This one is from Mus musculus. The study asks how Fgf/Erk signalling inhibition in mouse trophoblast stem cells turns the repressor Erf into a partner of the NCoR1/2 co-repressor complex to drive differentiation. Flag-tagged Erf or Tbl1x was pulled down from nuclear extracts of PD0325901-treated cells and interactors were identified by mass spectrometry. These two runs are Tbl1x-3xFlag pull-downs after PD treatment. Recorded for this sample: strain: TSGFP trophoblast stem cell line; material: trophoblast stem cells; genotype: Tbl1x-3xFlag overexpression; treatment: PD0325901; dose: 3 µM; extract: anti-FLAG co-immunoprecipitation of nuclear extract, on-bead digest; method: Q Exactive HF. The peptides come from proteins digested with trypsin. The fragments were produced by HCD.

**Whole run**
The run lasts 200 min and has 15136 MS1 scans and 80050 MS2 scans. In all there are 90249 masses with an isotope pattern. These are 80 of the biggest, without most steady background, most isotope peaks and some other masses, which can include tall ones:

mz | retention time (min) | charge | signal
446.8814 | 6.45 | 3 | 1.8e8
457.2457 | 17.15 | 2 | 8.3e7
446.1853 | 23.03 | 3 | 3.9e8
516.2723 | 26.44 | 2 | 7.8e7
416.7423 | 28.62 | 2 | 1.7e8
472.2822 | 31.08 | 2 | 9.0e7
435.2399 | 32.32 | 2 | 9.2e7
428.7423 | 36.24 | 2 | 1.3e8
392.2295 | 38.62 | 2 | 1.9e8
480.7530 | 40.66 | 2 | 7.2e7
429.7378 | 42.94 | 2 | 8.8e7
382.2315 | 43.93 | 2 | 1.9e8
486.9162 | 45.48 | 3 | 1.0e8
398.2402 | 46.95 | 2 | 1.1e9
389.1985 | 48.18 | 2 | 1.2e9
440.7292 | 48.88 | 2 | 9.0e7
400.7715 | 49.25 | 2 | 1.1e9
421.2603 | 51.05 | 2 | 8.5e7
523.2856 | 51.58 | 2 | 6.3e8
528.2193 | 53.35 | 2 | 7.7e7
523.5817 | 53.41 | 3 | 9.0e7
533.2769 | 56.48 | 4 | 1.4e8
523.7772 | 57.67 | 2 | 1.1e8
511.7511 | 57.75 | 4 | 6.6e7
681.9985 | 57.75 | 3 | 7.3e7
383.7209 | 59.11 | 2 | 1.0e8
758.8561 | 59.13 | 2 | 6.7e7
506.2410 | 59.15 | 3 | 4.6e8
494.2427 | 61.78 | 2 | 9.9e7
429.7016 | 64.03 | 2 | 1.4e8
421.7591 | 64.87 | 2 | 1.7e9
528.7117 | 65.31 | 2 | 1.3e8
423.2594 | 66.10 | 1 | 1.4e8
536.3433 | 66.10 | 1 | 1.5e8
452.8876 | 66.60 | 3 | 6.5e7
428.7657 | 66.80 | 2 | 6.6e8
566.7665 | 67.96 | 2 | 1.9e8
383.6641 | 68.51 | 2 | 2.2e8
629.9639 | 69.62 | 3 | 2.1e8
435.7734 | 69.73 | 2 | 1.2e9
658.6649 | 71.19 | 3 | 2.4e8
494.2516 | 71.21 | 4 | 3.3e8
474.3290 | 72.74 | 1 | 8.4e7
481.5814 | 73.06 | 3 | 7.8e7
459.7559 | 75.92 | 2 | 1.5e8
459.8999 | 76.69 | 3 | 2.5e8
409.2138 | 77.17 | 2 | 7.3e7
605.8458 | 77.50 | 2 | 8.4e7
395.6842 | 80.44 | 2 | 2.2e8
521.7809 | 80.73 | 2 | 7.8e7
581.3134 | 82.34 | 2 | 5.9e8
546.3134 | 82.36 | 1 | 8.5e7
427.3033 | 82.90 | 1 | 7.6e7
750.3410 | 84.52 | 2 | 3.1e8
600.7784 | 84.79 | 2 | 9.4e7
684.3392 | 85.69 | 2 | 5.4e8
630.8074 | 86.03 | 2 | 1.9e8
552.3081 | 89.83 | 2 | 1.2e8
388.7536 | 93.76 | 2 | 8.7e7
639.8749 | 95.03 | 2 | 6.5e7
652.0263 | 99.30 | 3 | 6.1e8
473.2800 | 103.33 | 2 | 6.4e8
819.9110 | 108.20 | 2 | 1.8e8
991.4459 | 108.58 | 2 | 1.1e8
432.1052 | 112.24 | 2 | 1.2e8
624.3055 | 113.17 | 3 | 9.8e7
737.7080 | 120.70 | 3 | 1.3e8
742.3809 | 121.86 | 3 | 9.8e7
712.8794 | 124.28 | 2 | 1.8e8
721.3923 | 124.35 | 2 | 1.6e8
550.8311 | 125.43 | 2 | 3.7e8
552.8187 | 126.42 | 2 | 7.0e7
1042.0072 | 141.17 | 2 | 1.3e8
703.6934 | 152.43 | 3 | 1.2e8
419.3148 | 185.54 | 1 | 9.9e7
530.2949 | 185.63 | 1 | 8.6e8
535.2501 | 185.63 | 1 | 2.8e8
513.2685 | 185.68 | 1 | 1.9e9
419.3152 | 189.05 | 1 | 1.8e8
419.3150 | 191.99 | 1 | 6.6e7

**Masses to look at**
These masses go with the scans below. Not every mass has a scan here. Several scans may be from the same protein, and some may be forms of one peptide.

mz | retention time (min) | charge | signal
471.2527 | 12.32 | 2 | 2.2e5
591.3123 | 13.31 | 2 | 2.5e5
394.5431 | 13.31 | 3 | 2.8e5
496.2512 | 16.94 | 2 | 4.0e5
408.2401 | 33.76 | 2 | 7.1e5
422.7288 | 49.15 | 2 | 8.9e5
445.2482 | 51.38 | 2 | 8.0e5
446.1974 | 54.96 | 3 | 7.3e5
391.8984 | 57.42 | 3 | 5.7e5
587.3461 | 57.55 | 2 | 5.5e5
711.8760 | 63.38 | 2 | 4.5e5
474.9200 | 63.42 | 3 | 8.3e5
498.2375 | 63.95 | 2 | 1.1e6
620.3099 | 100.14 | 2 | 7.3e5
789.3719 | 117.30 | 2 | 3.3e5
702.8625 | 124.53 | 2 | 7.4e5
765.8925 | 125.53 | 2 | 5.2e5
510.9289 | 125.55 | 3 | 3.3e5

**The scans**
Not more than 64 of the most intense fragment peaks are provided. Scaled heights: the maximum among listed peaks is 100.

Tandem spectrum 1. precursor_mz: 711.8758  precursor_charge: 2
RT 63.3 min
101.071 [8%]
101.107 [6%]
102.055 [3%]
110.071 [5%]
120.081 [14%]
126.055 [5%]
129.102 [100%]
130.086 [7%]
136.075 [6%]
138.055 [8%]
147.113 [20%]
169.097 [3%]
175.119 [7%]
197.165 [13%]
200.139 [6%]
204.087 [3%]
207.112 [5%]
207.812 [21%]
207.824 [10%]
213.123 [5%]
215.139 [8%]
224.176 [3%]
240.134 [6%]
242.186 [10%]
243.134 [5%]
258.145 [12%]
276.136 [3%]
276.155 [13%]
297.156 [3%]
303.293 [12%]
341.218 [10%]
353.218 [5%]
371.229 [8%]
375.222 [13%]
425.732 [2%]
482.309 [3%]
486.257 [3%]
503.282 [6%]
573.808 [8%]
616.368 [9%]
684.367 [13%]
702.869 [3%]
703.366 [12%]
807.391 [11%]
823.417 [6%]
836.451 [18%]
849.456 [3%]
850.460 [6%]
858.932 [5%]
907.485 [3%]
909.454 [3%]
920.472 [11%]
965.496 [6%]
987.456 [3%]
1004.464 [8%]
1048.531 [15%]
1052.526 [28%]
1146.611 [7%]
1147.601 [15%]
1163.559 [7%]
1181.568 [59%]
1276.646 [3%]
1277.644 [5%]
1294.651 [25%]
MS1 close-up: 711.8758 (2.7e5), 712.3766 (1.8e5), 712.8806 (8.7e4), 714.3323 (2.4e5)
Putative IDs:
* KIESEGYLQVEK, probability 0.99
Matched peaks:
y1	147.113
y2	276.155
y3	375.222
y4	503.282
y5	616.368
y7	836.451
y8	965.496
y9	1052.526
y10	1181.568
y11	1294.651
b2	242.186
b3	371.229
b7	807.391
b8	920.472
b9	1048.531
b10	1147.601
b11	1276.646
y1-H2O	129.102
y1-NH3	130.086
y2-H2O	258.145
y4-NH3	486.257
y10-H2O	1163.559
b2-H2O	224.176
b3-H2O	353.218
a1	101.107
precursor-H2O++	702.869
precursor-NH3++	703.366
IE-CO internal	215.139
IE internal	243.134
LQV internal	341.218
immonium Q	101.071
immonium E	102.055
immonium Y	136.075

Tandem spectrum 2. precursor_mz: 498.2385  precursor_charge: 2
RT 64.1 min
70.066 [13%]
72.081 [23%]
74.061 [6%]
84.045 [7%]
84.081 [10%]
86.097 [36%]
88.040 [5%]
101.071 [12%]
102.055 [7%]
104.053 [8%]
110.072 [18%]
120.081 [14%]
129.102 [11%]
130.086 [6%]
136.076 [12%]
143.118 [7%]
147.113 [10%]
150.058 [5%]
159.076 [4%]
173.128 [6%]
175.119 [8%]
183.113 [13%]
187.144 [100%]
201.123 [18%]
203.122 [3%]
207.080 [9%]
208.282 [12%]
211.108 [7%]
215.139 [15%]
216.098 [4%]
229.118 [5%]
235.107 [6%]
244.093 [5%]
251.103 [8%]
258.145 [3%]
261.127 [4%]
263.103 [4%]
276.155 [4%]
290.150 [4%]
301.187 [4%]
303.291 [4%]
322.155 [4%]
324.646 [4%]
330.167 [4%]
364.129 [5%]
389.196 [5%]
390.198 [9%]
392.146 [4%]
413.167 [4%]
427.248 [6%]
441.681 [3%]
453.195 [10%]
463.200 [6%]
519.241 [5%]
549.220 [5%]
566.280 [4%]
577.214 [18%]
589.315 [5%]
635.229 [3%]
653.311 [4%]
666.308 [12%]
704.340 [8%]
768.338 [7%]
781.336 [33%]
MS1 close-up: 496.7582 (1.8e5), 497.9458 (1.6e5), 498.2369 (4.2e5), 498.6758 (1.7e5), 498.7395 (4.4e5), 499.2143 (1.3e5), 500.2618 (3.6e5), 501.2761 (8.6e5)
Putative IDs:
* TLDFENEK, probability 0.99
Matched peaks:
y1	147.113
y2	276.155
y3	390.198
y4	519.241
y5	666.308
y6	781.336
b2	215.139
b3	330.167
y1-H2O	129.102
y1-NH3	130.086
y2-H2O	258.145
a1	74.061
a2	187.144
LD-CO internal	201.123
EN-CO internal	216.098
LD internal	229.118
DF-CO internal	235.107
EN internal	244.093
DF internal	263.103
DFE internal	392.146
immonium E-H2O	84.045
immonium K-NH3	84.081
immonium L/I	86.097
immonium D	88.040
immonium E	102.055
immonium F	120.081

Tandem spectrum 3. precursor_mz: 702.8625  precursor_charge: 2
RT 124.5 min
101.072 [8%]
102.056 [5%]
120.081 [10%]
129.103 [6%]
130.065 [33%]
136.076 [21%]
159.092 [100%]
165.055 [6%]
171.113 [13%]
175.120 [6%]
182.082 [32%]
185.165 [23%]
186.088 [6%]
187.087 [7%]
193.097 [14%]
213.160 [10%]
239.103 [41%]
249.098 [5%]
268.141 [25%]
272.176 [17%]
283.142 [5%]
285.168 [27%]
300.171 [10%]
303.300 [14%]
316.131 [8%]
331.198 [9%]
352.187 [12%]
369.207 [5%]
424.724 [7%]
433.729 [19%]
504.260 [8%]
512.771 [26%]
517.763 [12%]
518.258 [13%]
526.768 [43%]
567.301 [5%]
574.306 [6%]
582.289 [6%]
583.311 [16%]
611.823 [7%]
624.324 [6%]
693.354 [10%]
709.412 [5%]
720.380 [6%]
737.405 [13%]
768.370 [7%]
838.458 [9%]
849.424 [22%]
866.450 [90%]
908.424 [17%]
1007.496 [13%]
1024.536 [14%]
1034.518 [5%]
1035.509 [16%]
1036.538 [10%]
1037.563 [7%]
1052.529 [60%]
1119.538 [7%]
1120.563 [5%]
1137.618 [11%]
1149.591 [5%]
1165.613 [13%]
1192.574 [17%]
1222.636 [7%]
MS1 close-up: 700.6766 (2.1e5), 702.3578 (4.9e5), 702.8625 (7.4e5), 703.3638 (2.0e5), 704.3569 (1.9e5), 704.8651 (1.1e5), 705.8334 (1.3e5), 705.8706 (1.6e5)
Putative IDs:
* VLGQVSC(+45.99)ELVSPK, probability 0.90
Matched peaks:
y3	331.198
y8	908.424
y9	1007.496
y11	1192.574
b2	213.160
y1-H2O	129.103
a2	185.165
immonium Q	101.072
immonium E	102.056

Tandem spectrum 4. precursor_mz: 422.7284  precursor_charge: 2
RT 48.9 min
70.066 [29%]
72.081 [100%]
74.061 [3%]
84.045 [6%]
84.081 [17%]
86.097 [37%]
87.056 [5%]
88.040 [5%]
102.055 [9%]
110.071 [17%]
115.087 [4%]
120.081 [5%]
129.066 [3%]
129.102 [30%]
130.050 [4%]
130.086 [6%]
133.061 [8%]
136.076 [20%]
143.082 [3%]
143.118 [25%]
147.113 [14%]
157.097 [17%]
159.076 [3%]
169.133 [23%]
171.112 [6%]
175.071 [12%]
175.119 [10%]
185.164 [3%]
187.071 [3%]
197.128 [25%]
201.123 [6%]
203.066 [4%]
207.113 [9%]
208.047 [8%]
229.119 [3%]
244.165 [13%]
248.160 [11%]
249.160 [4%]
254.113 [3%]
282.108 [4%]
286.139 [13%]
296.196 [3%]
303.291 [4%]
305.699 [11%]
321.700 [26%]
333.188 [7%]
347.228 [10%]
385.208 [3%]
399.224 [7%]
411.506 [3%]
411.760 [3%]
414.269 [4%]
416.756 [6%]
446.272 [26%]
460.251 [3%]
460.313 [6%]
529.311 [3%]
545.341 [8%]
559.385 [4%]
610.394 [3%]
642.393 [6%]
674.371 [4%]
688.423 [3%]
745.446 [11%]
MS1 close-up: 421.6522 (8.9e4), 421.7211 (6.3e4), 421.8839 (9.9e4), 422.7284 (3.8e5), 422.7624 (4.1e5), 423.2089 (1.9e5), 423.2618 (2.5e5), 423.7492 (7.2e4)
Putative IDs:
* DSPVLSAR, probability 0.98
Matched peaks:
y1	175.119
y3	333.188
y4	446.272
y5	545.341
y6	642.393
y6++	321.700
b2	203.066
b3-H2O	282.108
a1	88.040
a2	175.071
immonium P	70.066
immonium V	72.081
immonium L/I	86.097

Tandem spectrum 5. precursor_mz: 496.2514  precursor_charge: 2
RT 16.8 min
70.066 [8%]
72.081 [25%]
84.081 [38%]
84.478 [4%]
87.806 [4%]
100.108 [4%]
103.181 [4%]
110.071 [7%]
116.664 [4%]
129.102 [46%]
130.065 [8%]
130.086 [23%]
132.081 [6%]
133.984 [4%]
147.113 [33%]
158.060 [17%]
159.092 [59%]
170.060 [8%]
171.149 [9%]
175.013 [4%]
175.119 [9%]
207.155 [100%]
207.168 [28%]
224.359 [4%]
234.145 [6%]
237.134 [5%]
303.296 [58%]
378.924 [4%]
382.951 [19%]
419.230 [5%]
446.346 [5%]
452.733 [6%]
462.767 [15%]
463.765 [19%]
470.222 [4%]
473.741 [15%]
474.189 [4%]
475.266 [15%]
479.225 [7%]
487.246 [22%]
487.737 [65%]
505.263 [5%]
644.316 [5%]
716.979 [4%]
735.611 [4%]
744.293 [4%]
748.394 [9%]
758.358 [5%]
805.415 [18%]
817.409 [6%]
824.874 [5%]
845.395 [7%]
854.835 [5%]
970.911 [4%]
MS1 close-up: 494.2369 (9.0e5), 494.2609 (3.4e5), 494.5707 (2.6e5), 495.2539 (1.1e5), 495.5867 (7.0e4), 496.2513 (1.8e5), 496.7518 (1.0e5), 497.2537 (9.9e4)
Putative IDs:
* WGSRPSSSK, probability 0.98
Matched peaks:
y1	147.113
y2	234.145
y5	505.263
y7	748.394
y8	805.415
b4	487.246
b7	758.358
b8	845.395
y1-H2O	129.102
y1-NH3	130.086
precursor-NH3++	487.737
immonium P	70.066
immonium K-NH3	84.081
immonium W	159.092

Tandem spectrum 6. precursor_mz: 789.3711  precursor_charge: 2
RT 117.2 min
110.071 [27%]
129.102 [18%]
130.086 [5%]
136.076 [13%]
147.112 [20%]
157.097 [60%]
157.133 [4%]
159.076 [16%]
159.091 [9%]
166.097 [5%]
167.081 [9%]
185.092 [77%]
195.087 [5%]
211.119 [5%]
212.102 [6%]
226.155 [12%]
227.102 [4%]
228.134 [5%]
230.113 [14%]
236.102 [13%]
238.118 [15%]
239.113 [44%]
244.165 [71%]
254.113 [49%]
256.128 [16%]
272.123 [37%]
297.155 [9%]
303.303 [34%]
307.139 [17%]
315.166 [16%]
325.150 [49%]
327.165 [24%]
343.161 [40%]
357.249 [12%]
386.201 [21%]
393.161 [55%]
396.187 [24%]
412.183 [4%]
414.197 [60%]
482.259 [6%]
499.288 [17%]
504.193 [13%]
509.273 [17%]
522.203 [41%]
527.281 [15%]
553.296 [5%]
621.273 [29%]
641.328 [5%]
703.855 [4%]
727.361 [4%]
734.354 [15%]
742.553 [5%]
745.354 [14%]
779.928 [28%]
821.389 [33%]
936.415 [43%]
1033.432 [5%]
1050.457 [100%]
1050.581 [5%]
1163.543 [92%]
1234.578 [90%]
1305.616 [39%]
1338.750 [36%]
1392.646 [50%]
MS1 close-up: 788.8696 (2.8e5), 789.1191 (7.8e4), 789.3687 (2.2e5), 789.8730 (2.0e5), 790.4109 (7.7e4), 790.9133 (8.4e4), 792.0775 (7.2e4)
Putative IDs:
* SPSAALNDSLVEC(+45.99)PK selected as M+1, probability 0.99
Matched peaks:
y1	147.112
y2	244.165
y3	393.161
y4	522.203
y5	621.273
y6	734.354
y7	821.389
y8	936.415
y9	1050.457
y10	1163.543
y11	1234.578
y12	1305.616
y13	1392.646
y14++	745.354
b2	185.092
b3	272.123
b4	343.161
b5	414.197
b6	527.281
b7	641.328
y1-H2O	129.102
y1-NH3	130.086
y2-H2O	226.155
y4-H2O	504.193
y9-NH3	1033.432
b2-H2O	167.081
b3-H2O	254.113
b4-H2O	325.150
b5-H2O	396.187
b6-H2O	509.273
a2	157.097
a4	315.166
a5	386.201
a6	499.288
SA internal	159.076
SAA-H2O internal	212.102
LN internal	228.134
SAA internal	230.113
PSA-H2O internal	238.118
PSA internal	256.128
PSAA internal	327.165

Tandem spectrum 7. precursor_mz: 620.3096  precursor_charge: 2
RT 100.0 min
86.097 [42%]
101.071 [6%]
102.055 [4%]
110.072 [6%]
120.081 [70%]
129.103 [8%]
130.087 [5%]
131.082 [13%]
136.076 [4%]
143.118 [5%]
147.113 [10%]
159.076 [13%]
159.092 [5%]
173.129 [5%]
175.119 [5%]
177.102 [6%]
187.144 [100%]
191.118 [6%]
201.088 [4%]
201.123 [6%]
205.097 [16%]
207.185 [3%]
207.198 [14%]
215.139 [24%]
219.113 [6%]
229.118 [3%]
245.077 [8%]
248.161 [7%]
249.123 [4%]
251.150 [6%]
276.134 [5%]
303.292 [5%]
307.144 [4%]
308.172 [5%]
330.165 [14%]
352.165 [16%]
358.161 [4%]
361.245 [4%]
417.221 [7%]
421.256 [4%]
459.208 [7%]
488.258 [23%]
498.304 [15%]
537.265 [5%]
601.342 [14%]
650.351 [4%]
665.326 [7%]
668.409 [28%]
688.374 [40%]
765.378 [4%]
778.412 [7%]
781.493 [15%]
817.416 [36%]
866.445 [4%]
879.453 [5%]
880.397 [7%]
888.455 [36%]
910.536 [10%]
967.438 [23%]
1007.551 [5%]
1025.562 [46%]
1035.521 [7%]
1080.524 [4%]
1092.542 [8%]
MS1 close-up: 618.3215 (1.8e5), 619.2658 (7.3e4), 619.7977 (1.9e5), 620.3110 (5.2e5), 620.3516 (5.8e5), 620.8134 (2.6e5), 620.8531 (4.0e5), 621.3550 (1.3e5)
Putative IDs:
* FGFAESIANQR, probability 0.99
Matched peaks:
y1	175.119
y3	417.221
y4	488.258
y5	601.342
y6	688.374
y7	817.416
y8	888.455
y9	1035.521
y10	1092.542
b2	205.097
b3	352.165
a2	177.102
GFA internal	276.134
immonium L/I	86.097
immonium Q	101.071
immonium E	102.055
immonium F	120.081
Looks chimeric with: TLDELGIHLTK/2 at m/z 620.35, with y1 147.113, b2 215.139, y2 248.161, b3 330.165, y3 361.245, b4 459.208, y4 498.304, y6 668.409, y7 781.493, b8 879.453, y8 910.536, y9 1025.562

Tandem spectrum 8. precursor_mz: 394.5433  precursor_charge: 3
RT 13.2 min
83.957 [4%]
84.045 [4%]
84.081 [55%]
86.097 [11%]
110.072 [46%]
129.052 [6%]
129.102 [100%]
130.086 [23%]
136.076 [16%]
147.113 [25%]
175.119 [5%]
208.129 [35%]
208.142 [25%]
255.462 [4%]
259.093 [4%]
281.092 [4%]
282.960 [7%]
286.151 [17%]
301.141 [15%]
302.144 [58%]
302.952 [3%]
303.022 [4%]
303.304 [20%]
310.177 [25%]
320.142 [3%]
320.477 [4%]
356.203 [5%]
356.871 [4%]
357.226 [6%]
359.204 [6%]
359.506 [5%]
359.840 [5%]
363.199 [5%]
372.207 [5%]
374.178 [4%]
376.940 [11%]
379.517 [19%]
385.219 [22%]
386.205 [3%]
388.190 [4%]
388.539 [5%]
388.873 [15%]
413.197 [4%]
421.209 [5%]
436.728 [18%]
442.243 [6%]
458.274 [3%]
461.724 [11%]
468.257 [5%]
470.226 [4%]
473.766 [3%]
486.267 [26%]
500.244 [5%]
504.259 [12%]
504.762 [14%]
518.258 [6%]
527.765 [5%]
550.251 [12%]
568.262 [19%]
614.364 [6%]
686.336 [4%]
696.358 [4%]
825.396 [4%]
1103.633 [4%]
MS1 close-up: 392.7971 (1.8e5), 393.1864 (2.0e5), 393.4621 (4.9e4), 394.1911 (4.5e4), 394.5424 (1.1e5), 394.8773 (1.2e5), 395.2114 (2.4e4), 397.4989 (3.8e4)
Putative IDs:
* REVTKEEYK, probability 0.99
Matched peaks:
y1	147.113
y2	310.177
y4	568.262
y5	696.358
b2	286.151
b3	385.219
b4	486.267
b5	614.364
b6++	372.207
b7++	436.728
b8++	518.258
y1-H2O	129.102
y1-NH3	130.086
y3-H2O	421.209
y4-H2O	550.251
y8-H2O++	504.259
b4-H2O	468.257
b6-H2O++	363.199
a3	357.226
a4	458.274
precursor-H2O+++	388.539
precursor-NH3+++	388.873
immonium E-H2O	84.045
immonium K-NH3	84.081
immonium Y	136.076
y8-H2O++ iso1	504.762

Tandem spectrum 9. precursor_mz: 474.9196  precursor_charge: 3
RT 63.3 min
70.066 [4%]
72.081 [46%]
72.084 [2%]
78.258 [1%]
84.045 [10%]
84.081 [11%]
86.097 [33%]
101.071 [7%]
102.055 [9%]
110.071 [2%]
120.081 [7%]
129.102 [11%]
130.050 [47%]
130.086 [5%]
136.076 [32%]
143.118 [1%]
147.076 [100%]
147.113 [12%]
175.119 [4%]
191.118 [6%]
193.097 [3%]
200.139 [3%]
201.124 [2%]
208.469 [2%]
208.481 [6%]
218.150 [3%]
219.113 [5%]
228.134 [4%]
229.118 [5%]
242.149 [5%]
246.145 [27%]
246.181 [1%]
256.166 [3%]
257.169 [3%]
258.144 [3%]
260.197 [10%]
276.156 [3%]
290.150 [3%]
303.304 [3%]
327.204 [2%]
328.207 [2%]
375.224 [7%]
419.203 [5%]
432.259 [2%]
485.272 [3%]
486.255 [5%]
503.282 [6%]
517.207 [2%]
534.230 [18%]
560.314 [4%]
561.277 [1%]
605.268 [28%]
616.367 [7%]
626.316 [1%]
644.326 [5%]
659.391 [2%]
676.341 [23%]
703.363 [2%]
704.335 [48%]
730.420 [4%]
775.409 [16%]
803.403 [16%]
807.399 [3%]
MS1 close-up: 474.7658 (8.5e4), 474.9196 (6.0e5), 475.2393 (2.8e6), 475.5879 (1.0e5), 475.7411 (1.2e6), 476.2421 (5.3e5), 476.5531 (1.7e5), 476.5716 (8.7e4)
The same neutral mass as scan 1, at another charge and at about the same time. Shared peaks include scan 1's y1, y2, y3, y4 and y5.
Putative IDs:
* KIESEGYLQVEK, probability 0.99
Matched peaks:
y1	147.113
y2	276.156
y3	375.224
y4	503.282
y5	616.367
b6	644.326
y1-H2O	129.102
y1-NH3	130.086
y2-H2O	258.144
y4-H2O	485.272
y4-NH3	486.255
b6-H2O	626.316
immonium V	72.081
immonium E-H2O	84.045
immonium K-NH3	84.081
immonium L/I	86.097
immonium Q	101.071
immonium E	102.055
immonium Y	136.076

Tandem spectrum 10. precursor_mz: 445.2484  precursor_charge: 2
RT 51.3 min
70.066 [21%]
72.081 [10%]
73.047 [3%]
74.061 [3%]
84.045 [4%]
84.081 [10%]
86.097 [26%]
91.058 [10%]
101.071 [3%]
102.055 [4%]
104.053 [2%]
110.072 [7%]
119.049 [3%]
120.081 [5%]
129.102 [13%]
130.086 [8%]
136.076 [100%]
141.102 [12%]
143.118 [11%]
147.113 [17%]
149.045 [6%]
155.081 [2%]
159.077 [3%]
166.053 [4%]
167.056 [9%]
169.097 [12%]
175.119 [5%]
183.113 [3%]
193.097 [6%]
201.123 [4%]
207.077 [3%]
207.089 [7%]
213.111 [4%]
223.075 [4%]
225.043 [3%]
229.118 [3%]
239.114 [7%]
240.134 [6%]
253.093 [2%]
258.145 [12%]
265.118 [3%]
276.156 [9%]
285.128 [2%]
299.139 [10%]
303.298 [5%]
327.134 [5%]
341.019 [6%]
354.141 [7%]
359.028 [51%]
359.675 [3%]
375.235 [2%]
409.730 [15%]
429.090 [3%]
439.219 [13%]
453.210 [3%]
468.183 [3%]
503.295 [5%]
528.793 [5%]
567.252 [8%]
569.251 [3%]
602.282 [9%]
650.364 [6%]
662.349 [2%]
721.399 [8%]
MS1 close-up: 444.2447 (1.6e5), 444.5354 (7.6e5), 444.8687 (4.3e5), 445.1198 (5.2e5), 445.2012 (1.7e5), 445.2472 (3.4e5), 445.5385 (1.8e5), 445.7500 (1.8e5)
Putative IDs:
* APAFQTVR, probability 0.99
Matched peaks:
y1	175.119
y3	375.235
y4	503.295
y5	650.364
y6	721.399
y7++	409.730
b2	169.097
b3	240.134
a2	141.102
immonium P	70.066
immonium V	72.081
immonium T	74.061
immonium Q-NH3	84.045
immonium Q	101.071
immonium F	120.081
Looks chimeric with: THDVGGYYYEK/3 at m/z 444.53, with y1 147.113, b2 239.114, y2 276.156, b3 354.141, y3 439.219, b4 453.210, b6 567.252, y4 602.282

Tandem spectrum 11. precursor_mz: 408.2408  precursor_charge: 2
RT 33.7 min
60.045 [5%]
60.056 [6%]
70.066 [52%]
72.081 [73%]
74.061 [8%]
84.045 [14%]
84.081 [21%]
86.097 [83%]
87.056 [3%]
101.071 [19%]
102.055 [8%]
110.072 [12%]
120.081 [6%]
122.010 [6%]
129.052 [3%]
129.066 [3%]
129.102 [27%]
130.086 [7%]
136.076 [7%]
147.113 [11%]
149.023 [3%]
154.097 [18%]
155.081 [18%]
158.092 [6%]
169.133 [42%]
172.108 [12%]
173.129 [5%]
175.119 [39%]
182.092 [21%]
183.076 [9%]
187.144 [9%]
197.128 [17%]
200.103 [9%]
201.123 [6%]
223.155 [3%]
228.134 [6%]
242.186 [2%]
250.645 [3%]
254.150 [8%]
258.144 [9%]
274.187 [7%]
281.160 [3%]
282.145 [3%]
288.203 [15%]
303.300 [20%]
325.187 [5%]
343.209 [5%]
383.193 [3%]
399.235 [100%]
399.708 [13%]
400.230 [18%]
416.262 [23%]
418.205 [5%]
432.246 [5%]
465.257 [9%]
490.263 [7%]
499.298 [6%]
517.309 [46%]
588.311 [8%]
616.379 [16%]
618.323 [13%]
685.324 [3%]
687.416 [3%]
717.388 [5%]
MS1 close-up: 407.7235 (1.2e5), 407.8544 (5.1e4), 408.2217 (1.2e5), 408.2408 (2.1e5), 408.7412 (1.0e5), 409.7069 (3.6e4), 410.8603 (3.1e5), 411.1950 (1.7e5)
Putative IDs:
* QAVTQLR, probability 0.99
Matched peaks:
y1	175.119
y2	288.203
y3	416.262
y4	517.309
y5	616.379
y6	687.416
b2	200.103
y1-NH3	158.092
y4-H2O	499.298
y4-NH3++	250.645
b2-H2O	182.092
b2-NH3	183.076
b3-H2O	281.160
b3-NH3	282.145
b4-NH3	383.193
a1	101.071
a2	172.108
precursor-H2O++	399.235
VT-CO internal	173.129
VT internal	201.123
immonium V	72.081
immonium T	74.061
immonium Q-NH3	84.045
immonium L/I	86.097

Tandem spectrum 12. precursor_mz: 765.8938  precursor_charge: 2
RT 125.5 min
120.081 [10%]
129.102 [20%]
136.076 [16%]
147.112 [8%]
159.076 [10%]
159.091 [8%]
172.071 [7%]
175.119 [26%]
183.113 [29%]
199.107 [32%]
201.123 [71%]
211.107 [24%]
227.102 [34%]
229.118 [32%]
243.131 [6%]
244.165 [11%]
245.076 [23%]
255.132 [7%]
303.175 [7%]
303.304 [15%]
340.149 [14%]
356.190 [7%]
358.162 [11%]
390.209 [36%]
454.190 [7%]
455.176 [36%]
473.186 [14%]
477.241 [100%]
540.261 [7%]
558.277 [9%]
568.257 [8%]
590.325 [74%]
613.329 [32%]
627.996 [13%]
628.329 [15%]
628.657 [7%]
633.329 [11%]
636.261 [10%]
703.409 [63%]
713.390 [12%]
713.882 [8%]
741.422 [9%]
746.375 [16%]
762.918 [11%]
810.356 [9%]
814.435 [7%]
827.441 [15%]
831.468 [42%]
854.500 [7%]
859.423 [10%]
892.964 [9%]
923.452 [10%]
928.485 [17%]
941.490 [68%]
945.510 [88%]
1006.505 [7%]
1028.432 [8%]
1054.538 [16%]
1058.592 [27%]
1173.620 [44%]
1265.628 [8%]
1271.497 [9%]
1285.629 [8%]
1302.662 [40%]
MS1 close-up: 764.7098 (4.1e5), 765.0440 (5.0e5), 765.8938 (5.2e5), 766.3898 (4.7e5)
Putative IDs:
* EVEDLNQLLSSQR, probability 0.99
Matched peaks:
y1	175.119
y2	303.175
y3	390.209
y4	477.241
y5	590.325
y6	703.409
y7	831.468
y8	945.510
y9	1058.592
y10	1173.620
y11	1302.662
b2	229.118
b3	358.162
b4	473.186
b9	1054.538
y7-NH3	814.435
y8-NH3	928.485
y11-NH3	1285.629
b2-H2O	211.107
b3-H2O	340.149
b4-H2O	455.176
b5-H2O	568.257
b7-H2O	810.356
b8-H2O	923.452
a2	201.123
ED internal	245.076
LNQ internal	356.190

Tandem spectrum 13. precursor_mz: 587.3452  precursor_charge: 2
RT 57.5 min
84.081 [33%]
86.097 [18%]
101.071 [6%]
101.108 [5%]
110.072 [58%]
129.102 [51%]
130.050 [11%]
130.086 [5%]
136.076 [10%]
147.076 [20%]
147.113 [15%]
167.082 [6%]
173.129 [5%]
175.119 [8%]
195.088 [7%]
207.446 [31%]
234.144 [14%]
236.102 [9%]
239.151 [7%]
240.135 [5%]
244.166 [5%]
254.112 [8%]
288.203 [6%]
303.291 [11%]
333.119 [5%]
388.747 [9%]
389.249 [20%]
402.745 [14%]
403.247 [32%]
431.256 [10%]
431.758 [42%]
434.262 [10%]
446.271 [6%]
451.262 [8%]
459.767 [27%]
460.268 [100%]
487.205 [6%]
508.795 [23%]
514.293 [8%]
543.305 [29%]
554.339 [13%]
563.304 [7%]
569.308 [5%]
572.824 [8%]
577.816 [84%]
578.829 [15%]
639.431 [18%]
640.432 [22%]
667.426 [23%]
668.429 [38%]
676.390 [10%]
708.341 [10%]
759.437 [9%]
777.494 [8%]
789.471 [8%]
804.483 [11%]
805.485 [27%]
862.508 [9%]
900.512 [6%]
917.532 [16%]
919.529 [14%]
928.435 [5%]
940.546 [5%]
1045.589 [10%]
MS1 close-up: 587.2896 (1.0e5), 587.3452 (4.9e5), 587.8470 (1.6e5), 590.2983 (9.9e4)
Putative IDs:
* KQQLLESLSK, probability 0.99
Matched peaks:
y1	147.113
y2	234.144
y4	434.262
y5	563.304
y6	676.390
y7	789.471
y8	917.532
y9	1045.589
b8	940.546
b9++	514.293
y1-H2O	129.102
y1-NH3	130.086
y8-NH3	900.512
b2-H2O	239.151
b2-NH3	240.135
a1	101.108
precursor-NH3++	578.829
immonium K-NH3	84.081
immonium L/I	86.097
immonium Q	101.071

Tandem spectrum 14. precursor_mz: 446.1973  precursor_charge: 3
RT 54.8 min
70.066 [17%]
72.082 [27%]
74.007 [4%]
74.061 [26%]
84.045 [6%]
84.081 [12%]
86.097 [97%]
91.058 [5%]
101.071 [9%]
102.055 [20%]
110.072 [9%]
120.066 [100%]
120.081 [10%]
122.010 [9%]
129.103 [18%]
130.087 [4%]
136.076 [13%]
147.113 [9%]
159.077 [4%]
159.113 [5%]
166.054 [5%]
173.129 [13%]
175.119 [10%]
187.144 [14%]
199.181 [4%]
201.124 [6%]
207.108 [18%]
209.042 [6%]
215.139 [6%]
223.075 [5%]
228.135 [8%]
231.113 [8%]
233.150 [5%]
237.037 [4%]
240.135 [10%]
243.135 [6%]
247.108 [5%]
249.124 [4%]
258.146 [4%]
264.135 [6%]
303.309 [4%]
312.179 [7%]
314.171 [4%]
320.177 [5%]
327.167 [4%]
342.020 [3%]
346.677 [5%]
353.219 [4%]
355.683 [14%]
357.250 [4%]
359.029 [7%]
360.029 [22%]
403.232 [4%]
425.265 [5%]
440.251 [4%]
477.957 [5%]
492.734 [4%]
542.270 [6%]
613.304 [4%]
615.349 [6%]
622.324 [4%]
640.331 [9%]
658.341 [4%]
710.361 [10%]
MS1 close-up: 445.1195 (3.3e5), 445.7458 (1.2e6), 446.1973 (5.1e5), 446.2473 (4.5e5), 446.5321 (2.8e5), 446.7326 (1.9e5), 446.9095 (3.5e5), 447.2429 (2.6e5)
Putative IDs:
* C(+45.99)SVQYPATEHR, probability 0.99
Matched peaks:
y1	175.119
y2	312.179
y4	542.270
y5	613.304
y6	710.361
y6++	355.683
b2	237.037
y6-H2O++	346.677
y8-NH3++	492.734
a1	122.010
a2	209.042
immonium P	70.066
immonium V	72.082
immonium T	74.061
immonium E-H2O	84.045
immonium Q	101.071
immonium E	102.055
immonium H	110.072
immonium Y	136.076

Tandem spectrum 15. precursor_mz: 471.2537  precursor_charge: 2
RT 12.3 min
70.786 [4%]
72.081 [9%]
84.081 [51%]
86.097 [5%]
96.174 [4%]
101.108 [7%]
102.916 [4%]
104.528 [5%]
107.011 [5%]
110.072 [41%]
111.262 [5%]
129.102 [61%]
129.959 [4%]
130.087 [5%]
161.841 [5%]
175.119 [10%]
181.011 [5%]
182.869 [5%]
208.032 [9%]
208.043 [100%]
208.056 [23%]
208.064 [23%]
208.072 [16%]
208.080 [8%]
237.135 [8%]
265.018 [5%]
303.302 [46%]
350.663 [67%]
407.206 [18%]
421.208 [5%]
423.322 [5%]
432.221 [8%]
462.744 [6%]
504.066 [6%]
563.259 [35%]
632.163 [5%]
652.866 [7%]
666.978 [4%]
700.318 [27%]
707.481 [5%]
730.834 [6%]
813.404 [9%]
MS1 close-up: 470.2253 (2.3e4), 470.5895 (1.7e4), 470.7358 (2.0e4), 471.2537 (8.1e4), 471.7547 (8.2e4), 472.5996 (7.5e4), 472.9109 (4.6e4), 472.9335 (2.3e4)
Putative IDs:
* KLHMQER, probability 0.98
Matched peaks:
y1	175.119
y3	432.221
y4	563.259
y5	700.318
y5++	350.663
y6	813.404
y6++	407.206
a1	101.108
precursor-NH3++	462.744
immonium K-NH3	84.081
immonium L/I	86.097
immonium H	110.072

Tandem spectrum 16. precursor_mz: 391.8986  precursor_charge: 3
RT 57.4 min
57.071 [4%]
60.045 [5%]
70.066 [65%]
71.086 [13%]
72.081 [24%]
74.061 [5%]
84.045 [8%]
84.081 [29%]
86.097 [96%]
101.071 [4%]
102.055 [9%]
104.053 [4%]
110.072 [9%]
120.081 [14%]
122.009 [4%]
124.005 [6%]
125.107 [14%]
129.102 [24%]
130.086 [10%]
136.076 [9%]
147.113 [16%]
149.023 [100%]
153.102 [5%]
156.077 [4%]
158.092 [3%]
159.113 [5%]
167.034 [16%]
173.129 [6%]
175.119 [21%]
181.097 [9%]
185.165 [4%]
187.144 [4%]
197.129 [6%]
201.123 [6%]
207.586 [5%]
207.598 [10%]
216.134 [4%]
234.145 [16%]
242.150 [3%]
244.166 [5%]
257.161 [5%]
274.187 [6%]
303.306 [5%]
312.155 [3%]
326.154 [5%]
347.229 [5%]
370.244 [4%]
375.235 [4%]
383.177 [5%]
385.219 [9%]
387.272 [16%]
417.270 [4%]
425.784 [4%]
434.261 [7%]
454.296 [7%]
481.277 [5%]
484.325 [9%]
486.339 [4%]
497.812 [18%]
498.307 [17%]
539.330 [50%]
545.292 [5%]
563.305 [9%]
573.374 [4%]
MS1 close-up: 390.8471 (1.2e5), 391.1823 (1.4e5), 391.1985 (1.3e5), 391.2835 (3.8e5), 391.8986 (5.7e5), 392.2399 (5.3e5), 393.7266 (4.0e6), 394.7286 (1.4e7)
Same neutral mass as scan 13, at another charge and at about the same time. Shared peaks include that scan's y1, y2, y4 and y5.
Putative IDs:
* KQQLLESLSK, probability 0.99
Matched peaks:
y1	147.113
y1++	74.061
y2	234.145
y3	347.229
y4	434.261
y5	563.305
b2	257.161
b3	385.219
b4	498.307
y1-H2O	129.102
y1-NH3	130.086
y2-H2O	216.134
y5-H2O	545.292
b2-H2O++	120.081
b4-NH3	481.277
immonium S	60.045
immonium E-H2O	84.045
immonium K-NH3	84.081
immonium L/I	86.097
immonium Q	101.071
immonium E	102.055

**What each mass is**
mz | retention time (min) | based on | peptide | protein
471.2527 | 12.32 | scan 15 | KLHMQER | Phrf1
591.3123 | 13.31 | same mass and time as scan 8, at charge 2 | REVTKEEYK | Phrf1
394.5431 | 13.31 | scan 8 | REVTKEEYK | Phrf1
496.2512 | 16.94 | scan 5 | WGSRPSSSK | Cep55
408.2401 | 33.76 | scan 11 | QAVTQLR | Cep55
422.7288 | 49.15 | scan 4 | DSPVLSAR | Phrf1
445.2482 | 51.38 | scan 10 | APAFQTVR | Phrf1
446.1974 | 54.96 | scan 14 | C(+45.99)SVQYPATEHR | Cep55
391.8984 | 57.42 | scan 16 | KQQLLESLSK | Cep55
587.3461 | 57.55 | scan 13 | KQQLLESLSK | Cep55
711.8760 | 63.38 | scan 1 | KIESEGYLQVEK | Cep55
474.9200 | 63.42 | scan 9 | KIESEGYLQVEK | Cep55
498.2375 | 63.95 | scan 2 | TLDFENEK | Cep55
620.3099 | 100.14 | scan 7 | FGFAESIANQR | Exosc9
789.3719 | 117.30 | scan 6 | SPSAALNDSLVEC(+45.99)PK selected as M+1 | Cep55
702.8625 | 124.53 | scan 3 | VLGQVSC(+45.99)ELVSPK | Exosc9
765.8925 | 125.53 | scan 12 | EVEDLNQLLSSQR | Cep55
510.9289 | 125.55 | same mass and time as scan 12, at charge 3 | EVEDLNQLLSSQR | Cep55

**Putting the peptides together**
- Scans 1, 2, 5, 6, 9, 11, 12, 13, 14 and 16: 8 peptides of Centrosomal protein of 55 kDa (Cep55, Q8BT07). These scans cover residues 14-22, 114-123, 222-233, 252-258, 274-286, 359-366 and 426-451 of its 462 residues.
- Scans 3 and 7: 2 peptides of Exosome complex component RRP45 (Exosc9, Q9JHI7). These scans cover residues 55-67 and 282-292 of its 438 residues.
- Scans 4, 8, 10 and 15: 4 peptides of PHD and RING finger domain-containing protein 1 (Phrf1, A6H619). These scans cover residues 870-877, 1378-1385, 1596-1602 and 1618-1626 of its 1682 residues.